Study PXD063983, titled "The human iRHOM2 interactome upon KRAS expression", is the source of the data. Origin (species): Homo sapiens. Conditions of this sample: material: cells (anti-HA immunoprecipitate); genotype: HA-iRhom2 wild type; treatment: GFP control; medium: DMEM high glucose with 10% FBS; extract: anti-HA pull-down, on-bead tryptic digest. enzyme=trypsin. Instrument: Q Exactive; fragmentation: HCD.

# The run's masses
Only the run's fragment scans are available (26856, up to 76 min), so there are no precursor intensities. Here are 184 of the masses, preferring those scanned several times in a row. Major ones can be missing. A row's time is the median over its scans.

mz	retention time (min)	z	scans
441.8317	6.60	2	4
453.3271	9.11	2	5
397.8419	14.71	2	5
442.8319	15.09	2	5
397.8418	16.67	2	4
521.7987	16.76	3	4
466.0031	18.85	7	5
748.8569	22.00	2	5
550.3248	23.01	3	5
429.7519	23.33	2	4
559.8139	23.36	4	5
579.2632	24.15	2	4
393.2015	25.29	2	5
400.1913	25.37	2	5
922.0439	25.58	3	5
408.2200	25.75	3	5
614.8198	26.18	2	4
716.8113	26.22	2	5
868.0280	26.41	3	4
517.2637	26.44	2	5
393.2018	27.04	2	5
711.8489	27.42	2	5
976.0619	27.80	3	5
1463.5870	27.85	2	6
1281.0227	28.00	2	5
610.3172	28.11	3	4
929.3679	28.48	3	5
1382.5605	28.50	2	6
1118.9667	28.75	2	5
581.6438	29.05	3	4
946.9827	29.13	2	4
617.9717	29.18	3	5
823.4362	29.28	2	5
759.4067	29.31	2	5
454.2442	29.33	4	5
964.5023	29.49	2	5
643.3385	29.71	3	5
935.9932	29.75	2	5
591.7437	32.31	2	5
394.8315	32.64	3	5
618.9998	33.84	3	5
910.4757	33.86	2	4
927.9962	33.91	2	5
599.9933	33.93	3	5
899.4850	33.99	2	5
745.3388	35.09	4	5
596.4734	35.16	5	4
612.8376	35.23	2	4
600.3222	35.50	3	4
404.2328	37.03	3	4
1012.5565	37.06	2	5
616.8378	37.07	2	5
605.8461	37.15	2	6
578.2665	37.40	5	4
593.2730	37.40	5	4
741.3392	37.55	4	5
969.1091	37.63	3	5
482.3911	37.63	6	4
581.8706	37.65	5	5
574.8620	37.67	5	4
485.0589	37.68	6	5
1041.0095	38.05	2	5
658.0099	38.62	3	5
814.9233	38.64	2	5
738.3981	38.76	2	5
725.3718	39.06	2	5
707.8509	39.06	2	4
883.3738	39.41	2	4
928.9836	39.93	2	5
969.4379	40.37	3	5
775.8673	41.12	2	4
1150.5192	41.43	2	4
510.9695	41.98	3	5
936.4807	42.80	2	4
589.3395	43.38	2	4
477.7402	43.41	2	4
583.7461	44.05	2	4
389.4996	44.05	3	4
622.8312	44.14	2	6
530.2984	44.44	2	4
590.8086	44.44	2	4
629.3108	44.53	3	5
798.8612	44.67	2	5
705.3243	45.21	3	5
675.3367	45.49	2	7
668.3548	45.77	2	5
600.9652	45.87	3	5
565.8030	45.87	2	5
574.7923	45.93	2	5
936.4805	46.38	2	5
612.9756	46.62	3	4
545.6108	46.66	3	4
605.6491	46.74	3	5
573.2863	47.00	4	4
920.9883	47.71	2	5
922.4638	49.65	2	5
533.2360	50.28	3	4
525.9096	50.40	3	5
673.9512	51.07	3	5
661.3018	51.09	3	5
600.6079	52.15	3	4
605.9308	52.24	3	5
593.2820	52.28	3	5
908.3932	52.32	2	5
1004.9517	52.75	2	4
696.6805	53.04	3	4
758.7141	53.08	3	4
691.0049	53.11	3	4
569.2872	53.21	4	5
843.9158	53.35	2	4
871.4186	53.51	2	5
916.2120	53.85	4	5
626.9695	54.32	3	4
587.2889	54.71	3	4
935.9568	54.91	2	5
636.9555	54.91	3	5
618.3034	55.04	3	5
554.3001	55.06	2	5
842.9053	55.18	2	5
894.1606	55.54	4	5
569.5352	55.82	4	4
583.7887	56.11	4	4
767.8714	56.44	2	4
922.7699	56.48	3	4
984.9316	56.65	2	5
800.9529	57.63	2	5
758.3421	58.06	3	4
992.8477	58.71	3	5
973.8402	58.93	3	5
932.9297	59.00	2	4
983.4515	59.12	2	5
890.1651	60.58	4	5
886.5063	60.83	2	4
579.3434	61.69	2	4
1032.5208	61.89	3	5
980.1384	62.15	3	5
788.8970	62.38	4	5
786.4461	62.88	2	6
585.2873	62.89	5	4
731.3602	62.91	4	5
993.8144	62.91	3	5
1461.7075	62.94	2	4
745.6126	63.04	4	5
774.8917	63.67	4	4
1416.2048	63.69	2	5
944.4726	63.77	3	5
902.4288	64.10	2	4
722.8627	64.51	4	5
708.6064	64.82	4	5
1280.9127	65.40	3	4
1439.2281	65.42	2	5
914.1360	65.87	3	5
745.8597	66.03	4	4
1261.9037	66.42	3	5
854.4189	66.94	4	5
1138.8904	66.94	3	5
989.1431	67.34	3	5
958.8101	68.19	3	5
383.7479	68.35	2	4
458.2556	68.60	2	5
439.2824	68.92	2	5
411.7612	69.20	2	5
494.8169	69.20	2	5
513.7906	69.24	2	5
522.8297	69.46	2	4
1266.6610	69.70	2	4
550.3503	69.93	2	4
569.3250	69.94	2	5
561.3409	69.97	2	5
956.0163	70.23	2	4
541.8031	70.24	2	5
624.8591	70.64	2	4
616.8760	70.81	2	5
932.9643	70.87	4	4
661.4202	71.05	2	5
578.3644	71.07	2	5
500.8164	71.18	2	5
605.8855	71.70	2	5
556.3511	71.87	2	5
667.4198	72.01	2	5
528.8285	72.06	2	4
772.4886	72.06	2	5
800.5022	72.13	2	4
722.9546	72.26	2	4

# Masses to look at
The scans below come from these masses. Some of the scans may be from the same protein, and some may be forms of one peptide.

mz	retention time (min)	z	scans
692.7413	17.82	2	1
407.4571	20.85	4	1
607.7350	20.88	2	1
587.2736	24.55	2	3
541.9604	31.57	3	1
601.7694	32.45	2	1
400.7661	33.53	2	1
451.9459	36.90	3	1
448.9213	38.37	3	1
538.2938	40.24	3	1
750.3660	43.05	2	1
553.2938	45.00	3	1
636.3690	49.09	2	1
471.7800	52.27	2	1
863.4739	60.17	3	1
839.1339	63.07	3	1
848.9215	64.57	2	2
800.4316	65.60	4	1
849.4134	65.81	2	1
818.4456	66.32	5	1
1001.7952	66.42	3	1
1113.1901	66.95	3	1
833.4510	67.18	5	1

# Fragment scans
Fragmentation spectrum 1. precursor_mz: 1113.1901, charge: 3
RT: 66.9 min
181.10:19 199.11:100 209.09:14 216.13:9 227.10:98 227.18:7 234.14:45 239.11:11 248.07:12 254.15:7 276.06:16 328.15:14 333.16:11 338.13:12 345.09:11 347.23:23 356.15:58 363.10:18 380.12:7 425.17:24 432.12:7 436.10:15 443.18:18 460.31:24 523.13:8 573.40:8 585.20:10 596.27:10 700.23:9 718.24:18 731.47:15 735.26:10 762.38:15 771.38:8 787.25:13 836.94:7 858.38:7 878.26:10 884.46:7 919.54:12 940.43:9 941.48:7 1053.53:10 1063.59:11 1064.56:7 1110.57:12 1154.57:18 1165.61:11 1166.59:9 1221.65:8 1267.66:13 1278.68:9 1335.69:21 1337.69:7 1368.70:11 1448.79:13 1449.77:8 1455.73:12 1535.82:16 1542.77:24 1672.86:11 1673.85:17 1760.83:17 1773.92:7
Assigned peaks: 234.14: y2; 347.23: y3; 460.31: y4; 573.40: y5; 731.47: y7; 919.54: y9; 1063.59: y11; 1221.65: y13; 1278.68: y14; 1335.69: y15; 1448.79: y16; 1535.82: y17; 1672.86: y18; 836.94: y18^2; 1773.92: y19; 227.10: b2; 356.15: b3; 443.18: b4; 718.24: b6; 878.26: b7; 216.13: y2-H2O; 1165.61: y24-NH3^2; 209.09: b2-H2O; 338.13: b3-H2O; 425.17: b4-H2O; 585.20: b5-H2O; 700.23: b6-H2O; 199.11: a2; 328.15: a3; 227.18: LL internal; 239.11: TH internal; 248.07: SC[+57.0215] internal; 276.06: C[+57.0215]D internal; 333.16: QGF internal; 345.09: SC[+57.0215]D-H2O internal; 363.10: SC[+57.0215]D internal; 436.10: C[+57.0215]DC[+57.0215] internal; 523.13: SC[+57.0215]DC[+57.0215] internal; 1673.85: y18+i
Best candidate: [+26.0157]-EAESC[+57.0215]DC[+57.0215]LQGFQLTHSLGGGTGSGMGTLLISK (prob. 75%) / [+26.0157]-EAESC[+57.0215]DC[+57.0215]LQGFQLTHSLGGGTGSGMGTLLLSK (prob. 10%)
I/L variants: identical fragment masses.
From: Tubulin beta-4B chain (TUBB4B, P68371) (or a close relative)

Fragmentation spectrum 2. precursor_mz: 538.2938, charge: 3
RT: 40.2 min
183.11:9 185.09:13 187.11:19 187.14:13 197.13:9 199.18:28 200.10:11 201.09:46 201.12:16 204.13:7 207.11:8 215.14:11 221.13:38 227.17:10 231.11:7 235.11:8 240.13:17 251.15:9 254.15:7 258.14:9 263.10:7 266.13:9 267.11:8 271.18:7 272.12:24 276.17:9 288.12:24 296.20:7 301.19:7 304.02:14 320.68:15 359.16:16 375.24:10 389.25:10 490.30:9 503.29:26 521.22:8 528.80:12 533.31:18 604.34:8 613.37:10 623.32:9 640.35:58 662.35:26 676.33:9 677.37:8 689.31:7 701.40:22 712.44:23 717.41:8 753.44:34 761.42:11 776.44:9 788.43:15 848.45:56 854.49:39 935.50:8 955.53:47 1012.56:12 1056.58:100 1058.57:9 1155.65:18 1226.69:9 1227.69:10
Assigned peaks: 276.17: y2; 375.24: y3; 503.29: y4; 640.35: y5; 320.68: y5^2; 753.44: y6; 854.49: y7; 955.53: y8; 1056.58: y9; 528.80: y9^2; 1155.65: y10; 1226.69: y11; 187.11: b2; 258.14: b3; 623.32: y5-NH3; 240.13: b3-H2O; 272.12: AEA internal; 288.12: SAE internal; 359.16: SAEA internal; 1227.69: y11+i
Best candidate: VSAEAVTTTLHQVTR (prob. 99%)
From: Anaphase-promoting complex subunit 2 (ANAPC2, Q9UJX6)

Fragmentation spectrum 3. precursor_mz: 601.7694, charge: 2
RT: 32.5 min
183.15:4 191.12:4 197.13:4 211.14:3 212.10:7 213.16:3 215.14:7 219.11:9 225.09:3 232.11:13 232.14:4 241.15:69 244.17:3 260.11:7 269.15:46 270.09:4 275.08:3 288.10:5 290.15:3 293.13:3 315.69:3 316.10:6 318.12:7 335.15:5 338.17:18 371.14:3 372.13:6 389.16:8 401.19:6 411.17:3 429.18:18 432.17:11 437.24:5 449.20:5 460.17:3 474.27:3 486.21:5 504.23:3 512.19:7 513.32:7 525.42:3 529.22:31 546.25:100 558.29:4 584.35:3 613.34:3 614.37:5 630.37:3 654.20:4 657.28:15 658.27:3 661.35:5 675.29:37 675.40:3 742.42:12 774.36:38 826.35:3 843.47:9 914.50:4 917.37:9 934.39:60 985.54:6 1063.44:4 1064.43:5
Assigned peaks: 335.15: y2; 449.20: y3; 546.25: y4; 675.29: y5; 774.36: y6; 934.39: y7; 269.15: b2; 429.18: b3; 318.12: y2-NH3; 432.17: y3-NH3; 529.22: y4-NH3; 917.37: y7-NH3; 411.17: b3-H2O; 241.15: a2; 401.19: a3; 212.10: PN internal; 232.11: C[+57.0215]V-CO internal; 260.11: C[+57.0215]V internal; 275.08: NC[+57.0215] internal; 372.13: PNC[+57.0215] internal
Best candidate: [+26.0157]-LEC[+57.0215]VEPNC[+57.0215]R (prob. 90%)
From: Large ribosomal subunit protein eL42 (RPL36A, P83881) (or a close relative)

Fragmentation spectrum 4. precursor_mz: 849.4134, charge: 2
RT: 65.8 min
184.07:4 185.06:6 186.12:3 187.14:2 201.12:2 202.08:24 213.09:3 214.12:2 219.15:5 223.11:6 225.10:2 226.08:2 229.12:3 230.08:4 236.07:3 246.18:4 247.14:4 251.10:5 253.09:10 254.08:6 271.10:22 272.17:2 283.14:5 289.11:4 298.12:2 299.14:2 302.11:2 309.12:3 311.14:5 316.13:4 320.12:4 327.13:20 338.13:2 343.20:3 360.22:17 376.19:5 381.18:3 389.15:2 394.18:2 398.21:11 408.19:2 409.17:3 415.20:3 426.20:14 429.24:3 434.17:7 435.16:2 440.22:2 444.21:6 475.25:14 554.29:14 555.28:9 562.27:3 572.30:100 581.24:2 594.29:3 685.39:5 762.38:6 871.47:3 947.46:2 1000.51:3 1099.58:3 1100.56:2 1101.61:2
Assigned peaks: 246.18: y2; 360.22: y3; 475.25: y4; 572.30: y5; 685.39: y6; 871.47: y7; 1000.51: y8; 1099.58: y9; 202.08: b2; 289.11: b3; 343.20: y3-NH3; 555.28: y5-NH3; 184.07: b2-H2O; 185.06: b2-NH3; 271.10: b3-H2O; 434.17: b4-H2O; 581.24: b5-H2O; 186.12: NV-CO internal; 201.12: VE-CO internal; 213.09: PN[+0.9840] internal; 214.12: NV internal; 219.15: FV-CO internal; 223.11: SY-CO internal; 229.12: VE internal; 230.08: N[+0.9840]N internal; 247.14: FV internal; 251.10: SY internal; 283.14: YF-CO internal; 298.12: EW-H2O internal; 311.14: YF internal; 316.13: EW internal; 320.12: SSY-H2O internal; 327.13: PN[+0.9840]N internal; 338.13: SSY internal; 376.19: FVE internal; 415.20: VEW internal; 426.20: PN[+0.9840]NV internal; 440.22: IPN[+0.9840]N internal; 562.27: FVEW internal
Best candidate: NSSYFVEWIPN[+0.9840]NVK (prob. 90%) / NSSYFVEWIPNN[+0.9840]VK (prob. 5%)
Localization is not certain.
From: Tubulin beta-4B chain (TUBB4B, P68371) (or a close relative)

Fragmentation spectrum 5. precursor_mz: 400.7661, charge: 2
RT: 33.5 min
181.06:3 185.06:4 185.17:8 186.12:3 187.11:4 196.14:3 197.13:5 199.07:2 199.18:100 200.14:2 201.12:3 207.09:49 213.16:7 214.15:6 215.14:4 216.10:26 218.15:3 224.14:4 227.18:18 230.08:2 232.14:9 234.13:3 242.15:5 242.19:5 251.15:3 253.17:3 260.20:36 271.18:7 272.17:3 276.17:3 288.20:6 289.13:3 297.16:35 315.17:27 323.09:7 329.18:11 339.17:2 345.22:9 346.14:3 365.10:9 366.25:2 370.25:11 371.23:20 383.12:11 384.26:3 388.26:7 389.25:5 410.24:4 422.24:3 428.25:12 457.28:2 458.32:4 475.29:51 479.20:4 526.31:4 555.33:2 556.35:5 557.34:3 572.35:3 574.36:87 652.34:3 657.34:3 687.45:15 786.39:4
Assigned peaks: 260.20: y2; 475.29: y4; 574.36: y5; 687.45: y6; 227.18: b2; 242.19: y2-H2O; 370.25: y3-H2O; 371.23: y3-NH3; 457.28: y4-H2O; 556.35: y5-H2O; 199.18: a2; 185.17: IV-CO internal; 187.11: VS internal; 213.16: IV internal; 214.15: QL-CO internal; 216.10: SQ internal; 242.15: QL internal; 297.16: VSQ-H2O internal; 315.17: VSQ internal; 329.18: SQL internal; 428.25: IVSQ internal
Best candidate: LIVSQLK (prob. 98%)
From: Fanconi anemia group D2 protein (FANCD2, Q9BXW9)

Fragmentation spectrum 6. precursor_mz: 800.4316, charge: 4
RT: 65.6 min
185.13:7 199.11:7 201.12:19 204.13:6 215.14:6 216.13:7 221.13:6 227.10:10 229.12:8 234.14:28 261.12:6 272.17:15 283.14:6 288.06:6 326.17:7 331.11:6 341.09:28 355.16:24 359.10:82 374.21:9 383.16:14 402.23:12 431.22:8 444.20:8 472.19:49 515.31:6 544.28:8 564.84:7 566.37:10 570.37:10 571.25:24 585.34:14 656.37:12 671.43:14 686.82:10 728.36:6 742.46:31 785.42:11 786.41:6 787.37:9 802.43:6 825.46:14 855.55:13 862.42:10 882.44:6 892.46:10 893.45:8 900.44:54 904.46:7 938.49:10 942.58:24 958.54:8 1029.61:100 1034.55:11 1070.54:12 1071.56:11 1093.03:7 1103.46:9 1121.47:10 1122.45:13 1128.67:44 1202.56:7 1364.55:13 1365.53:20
Assigned peaks: none made
Best candidate: unidentified

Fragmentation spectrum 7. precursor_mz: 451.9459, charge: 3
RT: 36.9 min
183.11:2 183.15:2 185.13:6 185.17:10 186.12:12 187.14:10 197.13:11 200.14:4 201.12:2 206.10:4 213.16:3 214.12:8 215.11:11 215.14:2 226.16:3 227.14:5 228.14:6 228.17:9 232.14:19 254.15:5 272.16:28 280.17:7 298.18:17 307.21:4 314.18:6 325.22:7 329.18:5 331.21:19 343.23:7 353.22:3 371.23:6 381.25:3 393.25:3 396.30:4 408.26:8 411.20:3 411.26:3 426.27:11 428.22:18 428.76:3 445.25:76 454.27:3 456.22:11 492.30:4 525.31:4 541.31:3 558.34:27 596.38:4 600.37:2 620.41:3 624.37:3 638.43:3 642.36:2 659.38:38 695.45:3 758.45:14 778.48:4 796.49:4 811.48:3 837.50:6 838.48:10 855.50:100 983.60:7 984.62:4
Assigned peaks: 232.14: y2; 331.21: y3; 445.25: y4; 558.34: y5; 659.38: y6; 758.45: y7; 855.50: y8; 983.60: y9; 492.30: y9^2; 272.16: b3; 371.23: b4; 596.38: b6; 695.45: b7; 796.49: b8; 215.11: y2-NH3; 314.18: y3-NH3; 541.31: y5-NH3; 642.36: y6-NH3; 837.50: y8-H2O; 838.48: y8-NH3; 254.15: b3-H2O; 353.22: b4-H2O; 778.48: b8-H2O; 343.23: a4; 183.11: VT-H2O internal; 185.13: AL internal; 185.17: LV-CO internal; 186.12: NV-CO internal; 187.14: TI-CO internal; 197.13: PV internal; 200.14: IN-CO internal; 201.12: VT internal; 213.16: LV internal; 214.12: NV internal; 215.14: TI internal; 226.16: KP internal; 228.14: IN internal; 228.17: VK internal; 280.17: PVT-H2O internal; 298.18: PVT internal; 325.22: VKP internal; 329.18: TIN internal; 411.26: PVTI internal; 426.27: KPVT internal; 624.37: PVTINV internal
Best candidate: SALVKPVTINVGR (prob. 98%)
From: Probable ATP-dependent RNA helicase DDX41 (DDX41, Q9UJV9)

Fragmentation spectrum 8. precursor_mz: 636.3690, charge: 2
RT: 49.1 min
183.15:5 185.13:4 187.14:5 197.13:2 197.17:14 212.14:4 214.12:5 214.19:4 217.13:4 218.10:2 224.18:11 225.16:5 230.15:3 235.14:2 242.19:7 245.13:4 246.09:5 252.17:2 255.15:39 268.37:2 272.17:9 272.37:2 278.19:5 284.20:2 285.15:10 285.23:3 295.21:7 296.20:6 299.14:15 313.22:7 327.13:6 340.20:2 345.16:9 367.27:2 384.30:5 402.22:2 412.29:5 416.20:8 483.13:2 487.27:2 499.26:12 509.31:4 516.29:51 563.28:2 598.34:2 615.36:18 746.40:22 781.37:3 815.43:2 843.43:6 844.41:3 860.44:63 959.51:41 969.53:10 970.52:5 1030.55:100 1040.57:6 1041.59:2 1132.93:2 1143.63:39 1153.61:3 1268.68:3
Assigned peaks: 272.17: y2; 516.29: y4; 615.36: y5; 746.40: y6; 860.44: y7; 959.51: y8; 1030.55: y9; 1143.63: y10; 242.19: b2; 313.22: b3; 412.29: b4; 255.15: y2-NH3; 499.26: y4-NH3; 598.34: y5-NH3; 843.43: y7-NH3; 224.18: b2-H2O; 225.16: b2-NH3; 295.21: b3-H2O; 296.20: b3-NH3; 509.31: b5-NH3; 214.19: a2; 285.23: a3; 384.30: a4; 185.13: LA internal; 197.13: VP internal; 214.12: VN internal; 217.13: PF-CO internal; 218.10: NM-CO internal; 245.13: PF internal; 246.09: NM internal; 284.20: LAV internal; 285.15: AVN internal; 345.16: VNM internal; 416.20: AVNM internal
Best candidate: KLAVNMVPFPR (prob. 99%)
From: Tubulin beta-4B chain (TUBB4B, P68371) (or a close relative)

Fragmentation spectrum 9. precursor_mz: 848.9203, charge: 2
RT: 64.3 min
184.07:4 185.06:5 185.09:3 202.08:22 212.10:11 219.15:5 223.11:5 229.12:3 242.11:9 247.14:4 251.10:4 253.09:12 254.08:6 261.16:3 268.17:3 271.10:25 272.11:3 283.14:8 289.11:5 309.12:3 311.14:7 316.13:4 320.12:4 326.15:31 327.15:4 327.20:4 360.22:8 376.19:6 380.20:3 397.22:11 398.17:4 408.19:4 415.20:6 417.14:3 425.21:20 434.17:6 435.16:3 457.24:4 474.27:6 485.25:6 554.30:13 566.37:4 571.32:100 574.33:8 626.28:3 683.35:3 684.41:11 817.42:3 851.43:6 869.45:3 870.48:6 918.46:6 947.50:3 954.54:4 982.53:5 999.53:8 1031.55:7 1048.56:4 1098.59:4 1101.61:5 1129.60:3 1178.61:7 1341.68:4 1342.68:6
Relative to scan 4, this peptide measures about 0.99 Da lighter. Recurring here: scan 4's b2, b3 and y3. Moved by the same mass: that scan's y4 to 474.27, y5 to 571.32, y6 to 684.41, y7 to 870.48, y8 to 999.53.
Assigned peaks: 360.22: y3; 474.27: y4; 571.32: y5; 684.41: y6; 870.48: y7; 999.53: y8; 1098.59: y9; 202.08: b2; 289.11: b3; 457.24: y4-NH3; 554.30: y5-NH3; 184.07: b2-H2O; 185.06: b2-NH3; 271.10: b3-H2O; 434.17: b4-H2O; 212.10: PN internal; 219.15: FV-CO internal; 223.11: SY-CO internal; 229.12: VE internal; 247.14: FV internal; 251.10: SY internal; 283.14: YF-CO internal; 311.14: YF internal; 316.13: EW internal; 326.15: PNN internal; 376.19: FVE internal; 397.22: WIP internal; 398.17: SYF internal; 415.20: VEW internal; 425.21: PNNV internal
Best candidate: NSSYFVEWIPNNVK (prob. 99%)
From: Tubulin beta-4B chain (TUBB4B, P68371) (or a close relative)

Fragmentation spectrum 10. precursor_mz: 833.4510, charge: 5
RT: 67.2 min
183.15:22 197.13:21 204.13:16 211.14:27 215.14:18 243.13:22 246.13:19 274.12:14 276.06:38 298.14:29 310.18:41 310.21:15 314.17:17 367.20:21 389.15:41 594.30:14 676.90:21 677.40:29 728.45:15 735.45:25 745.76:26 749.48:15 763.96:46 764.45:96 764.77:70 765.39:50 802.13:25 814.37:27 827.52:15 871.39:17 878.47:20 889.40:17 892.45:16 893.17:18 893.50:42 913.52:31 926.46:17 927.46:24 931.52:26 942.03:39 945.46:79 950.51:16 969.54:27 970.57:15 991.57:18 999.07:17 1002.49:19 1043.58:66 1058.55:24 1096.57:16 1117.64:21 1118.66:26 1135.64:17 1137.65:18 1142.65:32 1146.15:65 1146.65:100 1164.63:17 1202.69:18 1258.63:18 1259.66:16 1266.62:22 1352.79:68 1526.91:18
Assigned peaks: 310.18: y2; 1526.91: y12; 763.96: y12^2; 1146.15: y19^2; 1202.69: y20^2; 802.13: y20^3; 893.17: y22^3; 931.52: y23^3; 945.46: b10; 1058.55: b11; 594.30: b12^2; 1258.63: b13; 814.37: b9-H2O; 927.46: b10-H2O; 314.17: LEA internal; 389.15: LDC[+57.0215] internal; 893.50: y22^3+i; 1146.65: y19^2+i
Best candidate: KDGNASGTTLLEALDC[+57.0215]ILPPTRPTDK[+57.0215]PLRLPLQDVYK (prob. 15%) / KDGNASGTTLLEALDC[+57.0215]ILPPTRPTDKPLRLPLQDVYK[+57.0215] (prob. 10%) / KDGNASGTTLLEALDC[+57.0215]ILPPTRPTDKPLRLPLQD[+57.0215]VYK (prob. 5%)
Localization is not certain.
From: Elongation factor 1-alpha 1 (EEF1A1, P68104) (or a close relative), if the peptide is right

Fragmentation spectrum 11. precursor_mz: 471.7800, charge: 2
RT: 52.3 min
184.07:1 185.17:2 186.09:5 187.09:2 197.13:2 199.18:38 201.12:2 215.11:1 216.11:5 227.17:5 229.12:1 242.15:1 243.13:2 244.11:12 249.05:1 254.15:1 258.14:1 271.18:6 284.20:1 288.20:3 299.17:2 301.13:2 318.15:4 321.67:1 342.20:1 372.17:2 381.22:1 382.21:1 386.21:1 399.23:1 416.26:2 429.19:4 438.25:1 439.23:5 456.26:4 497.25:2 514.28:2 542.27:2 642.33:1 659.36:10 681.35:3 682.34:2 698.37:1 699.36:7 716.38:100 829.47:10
Assigned peaks: 288.20: y2; 416.26: y3; 659.36: y5; 716.38: y6; 829.47: y7; 227.17: b2; 284.20: b3; 271.18: y2-NH3; 399.23: y3-NH3; 456.26: y4-NH3; 321.67: y5-NH3^2; 699.36: y6-NH3; 199.18: a2; 186.09: GQ internal; 216.11: GW-CO internal; 242.15: QI internal; 244.11: GW internal; 299.17: GQI internal; 372.17: WGQ internal; 429.19: GWGQ internal
Best candidate: LIGWGQIR (prob. 99%)
From: Eukaryotic translation initiation factor 2 subunit 3 (EIF2S3, P41091) (or a close relative)

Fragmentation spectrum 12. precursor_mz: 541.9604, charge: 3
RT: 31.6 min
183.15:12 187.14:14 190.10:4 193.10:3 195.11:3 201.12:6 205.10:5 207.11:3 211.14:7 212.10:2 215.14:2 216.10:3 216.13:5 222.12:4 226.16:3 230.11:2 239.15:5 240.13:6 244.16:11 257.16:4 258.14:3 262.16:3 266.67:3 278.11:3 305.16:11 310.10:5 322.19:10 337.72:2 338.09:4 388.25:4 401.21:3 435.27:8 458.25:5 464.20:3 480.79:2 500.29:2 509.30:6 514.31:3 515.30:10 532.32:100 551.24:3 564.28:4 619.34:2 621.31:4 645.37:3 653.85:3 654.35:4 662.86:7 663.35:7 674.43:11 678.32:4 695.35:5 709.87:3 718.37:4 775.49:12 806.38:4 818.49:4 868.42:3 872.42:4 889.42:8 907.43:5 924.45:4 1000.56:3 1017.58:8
Assigned peaks: none made
Best candidate: unidentified

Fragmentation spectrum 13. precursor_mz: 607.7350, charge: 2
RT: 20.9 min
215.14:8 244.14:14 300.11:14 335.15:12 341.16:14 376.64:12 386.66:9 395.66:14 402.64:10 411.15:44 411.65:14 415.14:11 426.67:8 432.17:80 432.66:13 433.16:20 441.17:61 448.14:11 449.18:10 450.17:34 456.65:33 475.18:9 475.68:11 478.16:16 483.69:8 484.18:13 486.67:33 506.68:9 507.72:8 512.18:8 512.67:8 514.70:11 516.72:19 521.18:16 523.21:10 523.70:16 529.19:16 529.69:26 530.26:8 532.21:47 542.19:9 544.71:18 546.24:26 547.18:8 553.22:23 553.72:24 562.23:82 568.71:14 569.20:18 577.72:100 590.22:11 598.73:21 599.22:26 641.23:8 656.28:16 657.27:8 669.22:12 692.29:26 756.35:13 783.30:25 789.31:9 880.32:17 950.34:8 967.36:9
Assigned peaks: none made
Best candidate: no confident match

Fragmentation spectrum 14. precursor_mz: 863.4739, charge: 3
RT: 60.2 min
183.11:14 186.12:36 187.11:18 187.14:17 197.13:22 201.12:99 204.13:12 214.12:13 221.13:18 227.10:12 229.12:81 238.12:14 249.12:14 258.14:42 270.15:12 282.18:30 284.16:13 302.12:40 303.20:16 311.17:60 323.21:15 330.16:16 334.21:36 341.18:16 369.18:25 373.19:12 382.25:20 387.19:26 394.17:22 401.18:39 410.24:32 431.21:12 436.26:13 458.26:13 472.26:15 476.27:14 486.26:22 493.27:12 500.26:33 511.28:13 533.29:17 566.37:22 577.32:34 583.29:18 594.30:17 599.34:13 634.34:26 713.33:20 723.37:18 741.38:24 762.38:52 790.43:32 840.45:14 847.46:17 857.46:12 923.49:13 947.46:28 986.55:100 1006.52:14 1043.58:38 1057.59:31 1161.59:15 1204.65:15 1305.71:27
Assigned peaks: 476.27: y4; 577.32: y5; 790.43: y7; 986.55: y9; 1057.59: y10; 1204.65: y11; 1305.71: y12; 229.12: b2; 330.16: b3; 387.19: b4; 486.26: b5; 599.34: b6; 458.26: y4-H2O; 369.18: b4-H2O; 201.12: a2; 258.14: TGV internal; 302.12: PGM[+15.9949] internal; 311.17: PVN internal; 401.18: PGM[+15.9949]V internal; 410.24: PVNV internal; 431.21: VTTE internal
Best candidate: VETGVLK[+57.0215]PGM[+15.9949]VVTFAPVNVTTEVK (prob. 60%) / VETGVLK[+57.0215]P[+15.9949]GMVVTFAPVNVTTEVK (prob. 5%)
Localization is not certain.
From: Elongation factor 1-alpha 1 (EEF1A1, P68104) (or a close relative), if the peptide is right

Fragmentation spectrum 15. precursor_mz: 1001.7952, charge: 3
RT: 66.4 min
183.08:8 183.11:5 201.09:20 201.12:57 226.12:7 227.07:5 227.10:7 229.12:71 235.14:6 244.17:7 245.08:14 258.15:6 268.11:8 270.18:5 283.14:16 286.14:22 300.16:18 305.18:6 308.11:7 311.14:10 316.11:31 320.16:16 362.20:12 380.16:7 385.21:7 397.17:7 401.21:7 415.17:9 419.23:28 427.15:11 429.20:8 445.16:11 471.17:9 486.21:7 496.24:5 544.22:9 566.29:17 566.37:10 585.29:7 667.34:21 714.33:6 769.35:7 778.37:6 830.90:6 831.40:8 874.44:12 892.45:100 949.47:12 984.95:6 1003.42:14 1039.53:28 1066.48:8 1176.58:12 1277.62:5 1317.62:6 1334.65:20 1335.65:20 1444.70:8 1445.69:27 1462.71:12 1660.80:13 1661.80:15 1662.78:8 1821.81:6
Assigned peaks: none made
Best candidate: unknown

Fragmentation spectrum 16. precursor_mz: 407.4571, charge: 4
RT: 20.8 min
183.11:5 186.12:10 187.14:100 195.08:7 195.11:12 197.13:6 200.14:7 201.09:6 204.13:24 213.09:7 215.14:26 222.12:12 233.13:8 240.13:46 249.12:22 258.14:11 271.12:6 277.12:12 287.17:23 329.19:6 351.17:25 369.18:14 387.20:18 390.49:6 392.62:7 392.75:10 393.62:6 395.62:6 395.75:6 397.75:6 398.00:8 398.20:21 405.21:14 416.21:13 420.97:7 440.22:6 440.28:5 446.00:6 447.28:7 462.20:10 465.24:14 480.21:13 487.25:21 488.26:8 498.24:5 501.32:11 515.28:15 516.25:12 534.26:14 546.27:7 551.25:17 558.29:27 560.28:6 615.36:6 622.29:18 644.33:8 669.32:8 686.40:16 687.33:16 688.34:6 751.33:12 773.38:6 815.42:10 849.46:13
Assigned peaks: 204.13: y2; 351.17: y3; 480.21: y4; 551.25: y5; 622.29: y6; 751.33: y7; 440.22: y8^2; 215.14: b2; 186.12: y2-H2O; 287.17: y3-CH4SO; 416.21: y4-CH4SO; 462.20: y4-H2O; 558.29: y6-CH4SO; 687.33: y7-CH4SO; 815.42: y8-CH4SO; 197.13: b2-H2O; 187.14: a2; 405.21: EKF internal; 534.26: EKFE internal
Best candidate: TIEKFEKEAAEM[+15.9949]GK (prob. 99%)
From: Elongation factor 1-alpha 1 (EEF1A1, P68104) (or a close relative)

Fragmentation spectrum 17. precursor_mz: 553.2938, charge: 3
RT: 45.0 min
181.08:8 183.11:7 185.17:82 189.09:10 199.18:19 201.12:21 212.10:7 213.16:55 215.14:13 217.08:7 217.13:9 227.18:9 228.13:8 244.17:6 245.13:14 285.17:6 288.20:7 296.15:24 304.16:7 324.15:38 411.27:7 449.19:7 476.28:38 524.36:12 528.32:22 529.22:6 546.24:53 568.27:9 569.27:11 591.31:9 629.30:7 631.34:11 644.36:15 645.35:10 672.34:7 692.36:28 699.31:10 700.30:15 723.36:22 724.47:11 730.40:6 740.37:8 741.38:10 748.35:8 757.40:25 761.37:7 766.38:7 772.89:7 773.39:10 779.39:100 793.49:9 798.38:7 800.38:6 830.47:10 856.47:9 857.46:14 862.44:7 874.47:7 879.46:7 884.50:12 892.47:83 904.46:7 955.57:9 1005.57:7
Compared with scan 3, the neutral mass is about 455.34 Da heavier. The peaks in common include scan 3's y3 and y4. Shifted by that mass: that scan's b2 to 724.47 (b6 here), b3 to 884.50 (b7 here).
Assigned peaks: 449.19: y3; 546.24: y4; 723.36: y11^2; 772.89: y12^2; 213.16: b2; 724.47: b6; 884.50: b7; 529.22: y4-NH3; 185.17: a2; 773.39: y12^2+i
Best candidate: IVLRLEC[+57.0215]VEPNC[+57.0215]R (prob. 90%)
From: Large ribosomal subunit protein eL42 (RPL36A, P83881) (or a close relative)
Apparently also in the isolation window: HWPFMVVNDAGRPK, charge 3, m/z 551.95; its peaks: 244.17: y2; 324.15: b2; 528.32: y5; 568.27: b4; 699.31: b5; 757.40: y7; 798.38: b6

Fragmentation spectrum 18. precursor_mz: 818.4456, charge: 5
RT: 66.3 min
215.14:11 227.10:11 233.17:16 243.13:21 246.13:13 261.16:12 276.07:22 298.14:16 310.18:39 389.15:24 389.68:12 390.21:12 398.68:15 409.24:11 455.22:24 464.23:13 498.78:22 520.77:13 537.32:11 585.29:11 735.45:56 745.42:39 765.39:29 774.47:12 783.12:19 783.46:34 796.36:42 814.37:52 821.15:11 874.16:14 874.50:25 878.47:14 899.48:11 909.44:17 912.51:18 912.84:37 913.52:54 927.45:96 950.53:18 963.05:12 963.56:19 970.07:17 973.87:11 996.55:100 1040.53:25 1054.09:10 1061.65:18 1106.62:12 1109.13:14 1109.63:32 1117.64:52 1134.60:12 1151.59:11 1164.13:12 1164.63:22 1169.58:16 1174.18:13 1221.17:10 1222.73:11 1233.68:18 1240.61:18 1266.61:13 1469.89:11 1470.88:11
Assigned peaks: 310.18: y2; 409.24: y3; 1469.89: y12; 735.45: y12^2; 970.07: y16^2; 1117.64: y19^2; 745.42: y19^3; 1174.18: y20^2; 783.12: y20^3; 874.16: y22^3; 912.51: y23^3; 973.87: y25^3; 814.37: b9; 927.45: b10; 464.23: b10^2; 1040.53: b11; 520.77: b11^2; 1169.58: b12; 585.29: b12^2; 1240.61: b13; 1109.13: y19-NH3^2; 227.10: b2-NH3; 796.36: b9-H2O; 398.68: b9-H2O^2; 909.44: b10-H2O; 455.22: b10-H2O^2; 1151.59: b12-H2O; 215.14: LE-CO internal; 243.13: LE internal; 276.07: DC[+57.0215] internal; 389.15: LDC[+57.0215] internal; 783.46: y20^3+i; 874.50: y22^3+i; 912.84: y23^3+i; 1109.63: y19-NH3^2+i; 1470.88: y12+i
Best candidate: KDGNASGTT[-18.0106]LLEALDC[+57.0215]ILPPTRPTDKPLRLPLQDVYK (prob. 10%) / KDGNASGT[-18.0106]TLLEALDC[+57.0215]ILPPTRPTDKPLRLPLQDVYK (prob. 10%) / KD[-18.0106]GNASGTTLLEALDC[+57.0215]ILPPTRPTDKPLRLPLQDVYK (prob. 10%) / KDGNAS[-18.0106]GTTLLEALDC[+57.0215]ILPPTRPTDKPLRLPLQDVYK (prob. 5%)
Localization is not certain.
From: Elongation factor 1-alpha 1 (EEF1A1, P68104) (or a close relative), if the peptide is right

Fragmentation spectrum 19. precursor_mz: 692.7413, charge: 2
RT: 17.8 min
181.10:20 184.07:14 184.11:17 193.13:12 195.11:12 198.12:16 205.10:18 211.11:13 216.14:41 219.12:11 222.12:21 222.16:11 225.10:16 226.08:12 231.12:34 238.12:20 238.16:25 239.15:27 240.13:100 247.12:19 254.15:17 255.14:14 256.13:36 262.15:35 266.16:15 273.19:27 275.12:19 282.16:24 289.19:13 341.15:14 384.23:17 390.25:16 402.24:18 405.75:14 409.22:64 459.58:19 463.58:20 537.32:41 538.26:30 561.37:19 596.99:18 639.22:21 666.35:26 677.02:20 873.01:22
Assigned peaks: none made
Best candidate: not identified

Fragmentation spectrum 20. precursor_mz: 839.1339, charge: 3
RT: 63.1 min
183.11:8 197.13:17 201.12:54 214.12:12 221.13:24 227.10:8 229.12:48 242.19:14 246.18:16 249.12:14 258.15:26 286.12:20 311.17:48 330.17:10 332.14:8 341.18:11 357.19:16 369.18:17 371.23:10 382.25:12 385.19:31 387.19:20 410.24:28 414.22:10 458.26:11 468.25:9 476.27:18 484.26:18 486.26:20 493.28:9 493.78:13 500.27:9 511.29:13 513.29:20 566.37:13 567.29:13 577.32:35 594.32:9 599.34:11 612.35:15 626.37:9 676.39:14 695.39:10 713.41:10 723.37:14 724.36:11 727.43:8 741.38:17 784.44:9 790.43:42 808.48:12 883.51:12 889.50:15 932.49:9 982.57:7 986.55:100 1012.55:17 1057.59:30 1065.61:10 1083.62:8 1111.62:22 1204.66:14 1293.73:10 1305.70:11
Assigned peaks: 246.18: y2; 476.27: y4; 577.32: y5; 676.39: y6; 790.43: y7; 889.50: y8; 986.55: y9; 493.78: y9^2; 1057.59: y10; 1204.66: y11; 1305.70: y12; 229.12: b2; 330.17: b3; 387.19: b4; 486.26: b5; 599.34: b6; 727.43: b7; 1012.55: b10; 1111.62: b11; 458.26: y4-H2O; 369.18: b4-H2O; 468.25: b5-H2O; 1293.73: b13-H2O; 201.12: a2; 1083.62: a11; 197.13: PV internal; 214.12: VN internal; 221.13: TF-CO internal; 242.19: LK internal; 249.12: TF internal; 258.15: TGV internal; 286.12: PGM internal; 311.17: PVN internal; 332.14: TTE internal; 371.23: TGVL internal; 385.19: PGMV internal; 410.24: PVNV internal; 414.22: KPGM internal; 484.26: PGMVV internal; 511.29: PVNVT internal
Best candidate: VETGVLKPGMVVTFAPVNVTTEVK (prob. 99%)
From: Elongation factor 1-alpha 1 (EEF1A1, P68104) (or a close relative)

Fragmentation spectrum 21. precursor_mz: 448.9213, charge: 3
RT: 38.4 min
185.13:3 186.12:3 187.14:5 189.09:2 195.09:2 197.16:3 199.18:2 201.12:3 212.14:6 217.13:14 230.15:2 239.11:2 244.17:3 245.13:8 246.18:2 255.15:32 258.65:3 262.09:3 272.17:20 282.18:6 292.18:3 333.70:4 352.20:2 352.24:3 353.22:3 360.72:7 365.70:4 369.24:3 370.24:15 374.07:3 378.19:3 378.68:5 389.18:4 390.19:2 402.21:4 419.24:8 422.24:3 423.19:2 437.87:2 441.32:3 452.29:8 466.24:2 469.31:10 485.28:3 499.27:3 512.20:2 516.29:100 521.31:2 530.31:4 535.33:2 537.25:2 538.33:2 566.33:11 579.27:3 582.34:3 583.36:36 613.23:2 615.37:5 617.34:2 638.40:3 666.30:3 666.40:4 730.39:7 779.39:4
Against scan 8, the neutral mass is about 73.02 Da heavier. Recurring here: that scan's y2, y4 and y5.
Assigned peaks: 272.17: y2; 419.24: y3; 516.29: y4; 258.65: y4^2; 615.37: y5; 186.12: b1; 370.24: b3; 469.31: b4; 583.36: b5; 730.39: b6; 365.70: b6^2; 255.15: y2-NH3; 402.21: y3-NH3; 499.27: y4-NH3; 282.18: b2-NH3; 352.24: b3-H2O; 353.22: b3-NH3; 452.29: b4-NH3; 566.33: b5-NH3; 666.40: b6-CH4SO; 441.32: a4; 185.13: LA internal; 217.13: PF-CO internal; 245.13: PF internal; 262.09: NM[+15.9949] internal
Best candidate: [+57.0215]-KLAVNM[+15.9949]VPFPR (prob. 70%) / K[+57.0215]LAVNM[+15.9949]VPFPR (prob. 20%)
Localization is not certain.
From: Tubulin beta-4B chain (TUBB4B, P68371) (or a close relative)

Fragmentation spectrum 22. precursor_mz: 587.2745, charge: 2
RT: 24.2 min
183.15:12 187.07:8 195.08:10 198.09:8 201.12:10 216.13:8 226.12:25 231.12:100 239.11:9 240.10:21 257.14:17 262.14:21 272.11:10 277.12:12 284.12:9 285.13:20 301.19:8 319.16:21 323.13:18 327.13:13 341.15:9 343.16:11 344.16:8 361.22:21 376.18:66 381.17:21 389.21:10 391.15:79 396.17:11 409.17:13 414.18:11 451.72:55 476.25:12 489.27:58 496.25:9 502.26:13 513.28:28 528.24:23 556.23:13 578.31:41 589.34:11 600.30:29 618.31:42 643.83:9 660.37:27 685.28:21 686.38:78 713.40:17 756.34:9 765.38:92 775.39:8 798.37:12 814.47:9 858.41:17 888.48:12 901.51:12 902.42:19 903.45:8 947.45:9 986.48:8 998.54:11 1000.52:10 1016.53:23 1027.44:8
Assigned peaks: 262.14: y2; 319.16: y3; 376.18: y4; 489.27: y5; 618.31: y6; 765.38: y7; 451.72: y8^2; 272.11: b2; 409.17: b3; 556.23: b4; 685.28: b5; 1027.44: b9; 600.30: y6-H2O; 391.15: b3-H2O; 381.17: a3; 528.24: a4; 257.14: HF-CO internal; 277.12: FE internal; 285.13: HF internal; 343.16: LGGD internal; 396.17: HFE-H2O internal; 414.18: HFE internal
Best candidate: C[+39.9949]KHFELGGDK (prob. 75%)
From: Large ribosomal subunit protein eL42 (RPL36A, P83881) (or a close relative), if the peptide is right

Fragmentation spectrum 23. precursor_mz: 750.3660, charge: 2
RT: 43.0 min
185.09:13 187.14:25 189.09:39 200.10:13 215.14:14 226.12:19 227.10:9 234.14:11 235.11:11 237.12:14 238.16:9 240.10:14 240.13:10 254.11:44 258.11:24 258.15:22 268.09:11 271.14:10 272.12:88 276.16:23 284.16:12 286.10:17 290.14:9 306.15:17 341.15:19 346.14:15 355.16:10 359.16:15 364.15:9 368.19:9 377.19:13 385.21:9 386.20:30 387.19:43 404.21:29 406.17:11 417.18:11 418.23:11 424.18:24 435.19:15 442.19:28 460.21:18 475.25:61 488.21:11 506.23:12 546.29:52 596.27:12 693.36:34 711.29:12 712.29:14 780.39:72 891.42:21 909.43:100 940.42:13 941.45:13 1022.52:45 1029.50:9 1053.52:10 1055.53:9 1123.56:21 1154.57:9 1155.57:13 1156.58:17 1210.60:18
Assigned peaks: 276.16: y2; 404.21: y3; 475.25: y4; 546.29: y5; 693.36: y6; 780.39: y7; 909.43: y8; 1022.52: y9; 1123.56: y10; 1210.60: y11; 189.09: b2; 290.14: b3; 258.15: y2-H2O; 386.20: y3-H2O; 387.19: y3-NH3; 891.42: y8-H2O; 272.12: b3-H2O; 359.16: b4-H2O; 460.21: b5-H2O; 187.14: TI-CO internal; 200.10: AQ internal; 215.14: TI internal; 235.11: SF internal; 240.10: QE-H2O internal; 258.11: QE internal; 271.14: AAQ internal; 306.15: SFA internal; 346.14: ESF-H2O internal; 364.15: ESF internal; 377.19: SFAA internal; 435.19: ESFA internal
Best candidate: STTSTIESFAAQEK (prob. 99%)
From: Luc7-like protein 3 (LUC7L3, O95232)

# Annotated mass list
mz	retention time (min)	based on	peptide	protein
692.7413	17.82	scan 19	unknown	-
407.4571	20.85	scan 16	TIEKFEKEAAEM[+15.9949]GK	EEF1A1 (or a close relative)
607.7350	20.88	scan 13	unknown	-
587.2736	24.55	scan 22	C[+39.9949]KHFELGGDK (uncertain)	RPL36A (or a close relative), if the peptide is right
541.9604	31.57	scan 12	unknown	-
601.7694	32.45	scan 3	[+26.0157]-LEC[+57.0215]VEPNC[+57.0215]R	RPL36A (or a close relative)
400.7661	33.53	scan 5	LIVSQLK	FANCD2
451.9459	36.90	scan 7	SALVKPVTINVGR	DDX41
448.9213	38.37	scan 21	[+57.0215]-KLAVNM[+15.9949]VPFPR (site uncertain)	TUBB4B (or a close relative)
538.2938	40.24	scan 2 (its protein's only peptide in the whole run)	VSAEAVTTTLHQVTR	ANAPC2 (rests on one peptide)
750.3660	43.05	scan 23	STTSTIESFAAQEK	LUC7L3
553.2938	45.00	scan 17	IVLRLEC[+57.0215]VEPNC[+57.0215]R	RPL36A (or a close relative)
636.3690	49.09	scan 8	KLAVNMVPFPR	TUBB4B (or a close relative)
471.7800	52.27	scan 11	LIGWGQIR	EIF2S3 (or a close relative)
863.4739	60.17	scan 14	VETGVLK[+57.0215]PGM[+15.9949]VVTFAPVNVTTEVK (uncertain)	EEF1A1 (or a close relative), if the peptide is right
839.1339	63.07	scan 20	VETGVLKPGMVVTFAPVNVTTEVK	EEF1A1 (or a close relative)
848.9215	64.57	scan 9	NSSYFVEWIPNNVK	TUBB4B (or a close relative)
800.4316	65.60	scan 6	unknown	-
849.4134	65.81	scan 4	NSSYFVEWIPN[+0.9840]NVK (site uncertain)	TUBB4B (or a close relative)
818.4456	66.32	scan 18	KDGNASGTT[-18.0106]LLEALDC[+57.0215]ILPPTRPTDKPLRLPLQDVYK (only a guess)	EEF1A1 (or a close relative), if the peptide is right
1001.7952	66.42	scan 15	unknown	-
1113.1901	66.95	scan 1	[+26.0157]-EAESC[+57.0215]DC[+57.0215]LQGFQLTHSLGGGTGSGMGTLLISK (I or L uncertain)	TUBB4B (or a close relative)
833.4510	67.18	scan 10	KDGNASGTTLLEALDC[+57.0215]ILPPTRPTDK[+57.0215]PLRLPLQDVYK (only a guess)	EEF1A1 (or a close relative), if the peptide is right

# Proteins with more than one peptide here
- Scans 1, 4, 8, 9 and 21: 3 peptides of Tubulin beta-4B chain (TUBB4B, P68371). These scans cover residues 123-154, 252-262 and 337-350 of its 445 residues. Each could also come from a close relative.
- Scans 3 and 17: 2 peptides of Large ribosomal subunit protein eL42 (RPL36A, P83881). These scans cover residues 66-78 of its 106 residues. Each could also come from a close relative. Scan 22 may belong here too.
- Scans 16 and 20: 2 peptides of Elongation factor 1-alpha 1 (EEF1A1, P68104). These scans cover residues 38-51 and 267-290 of its 462 residues. Each could also come from a close relative. Scans 10, 14 and 18 may belong here too.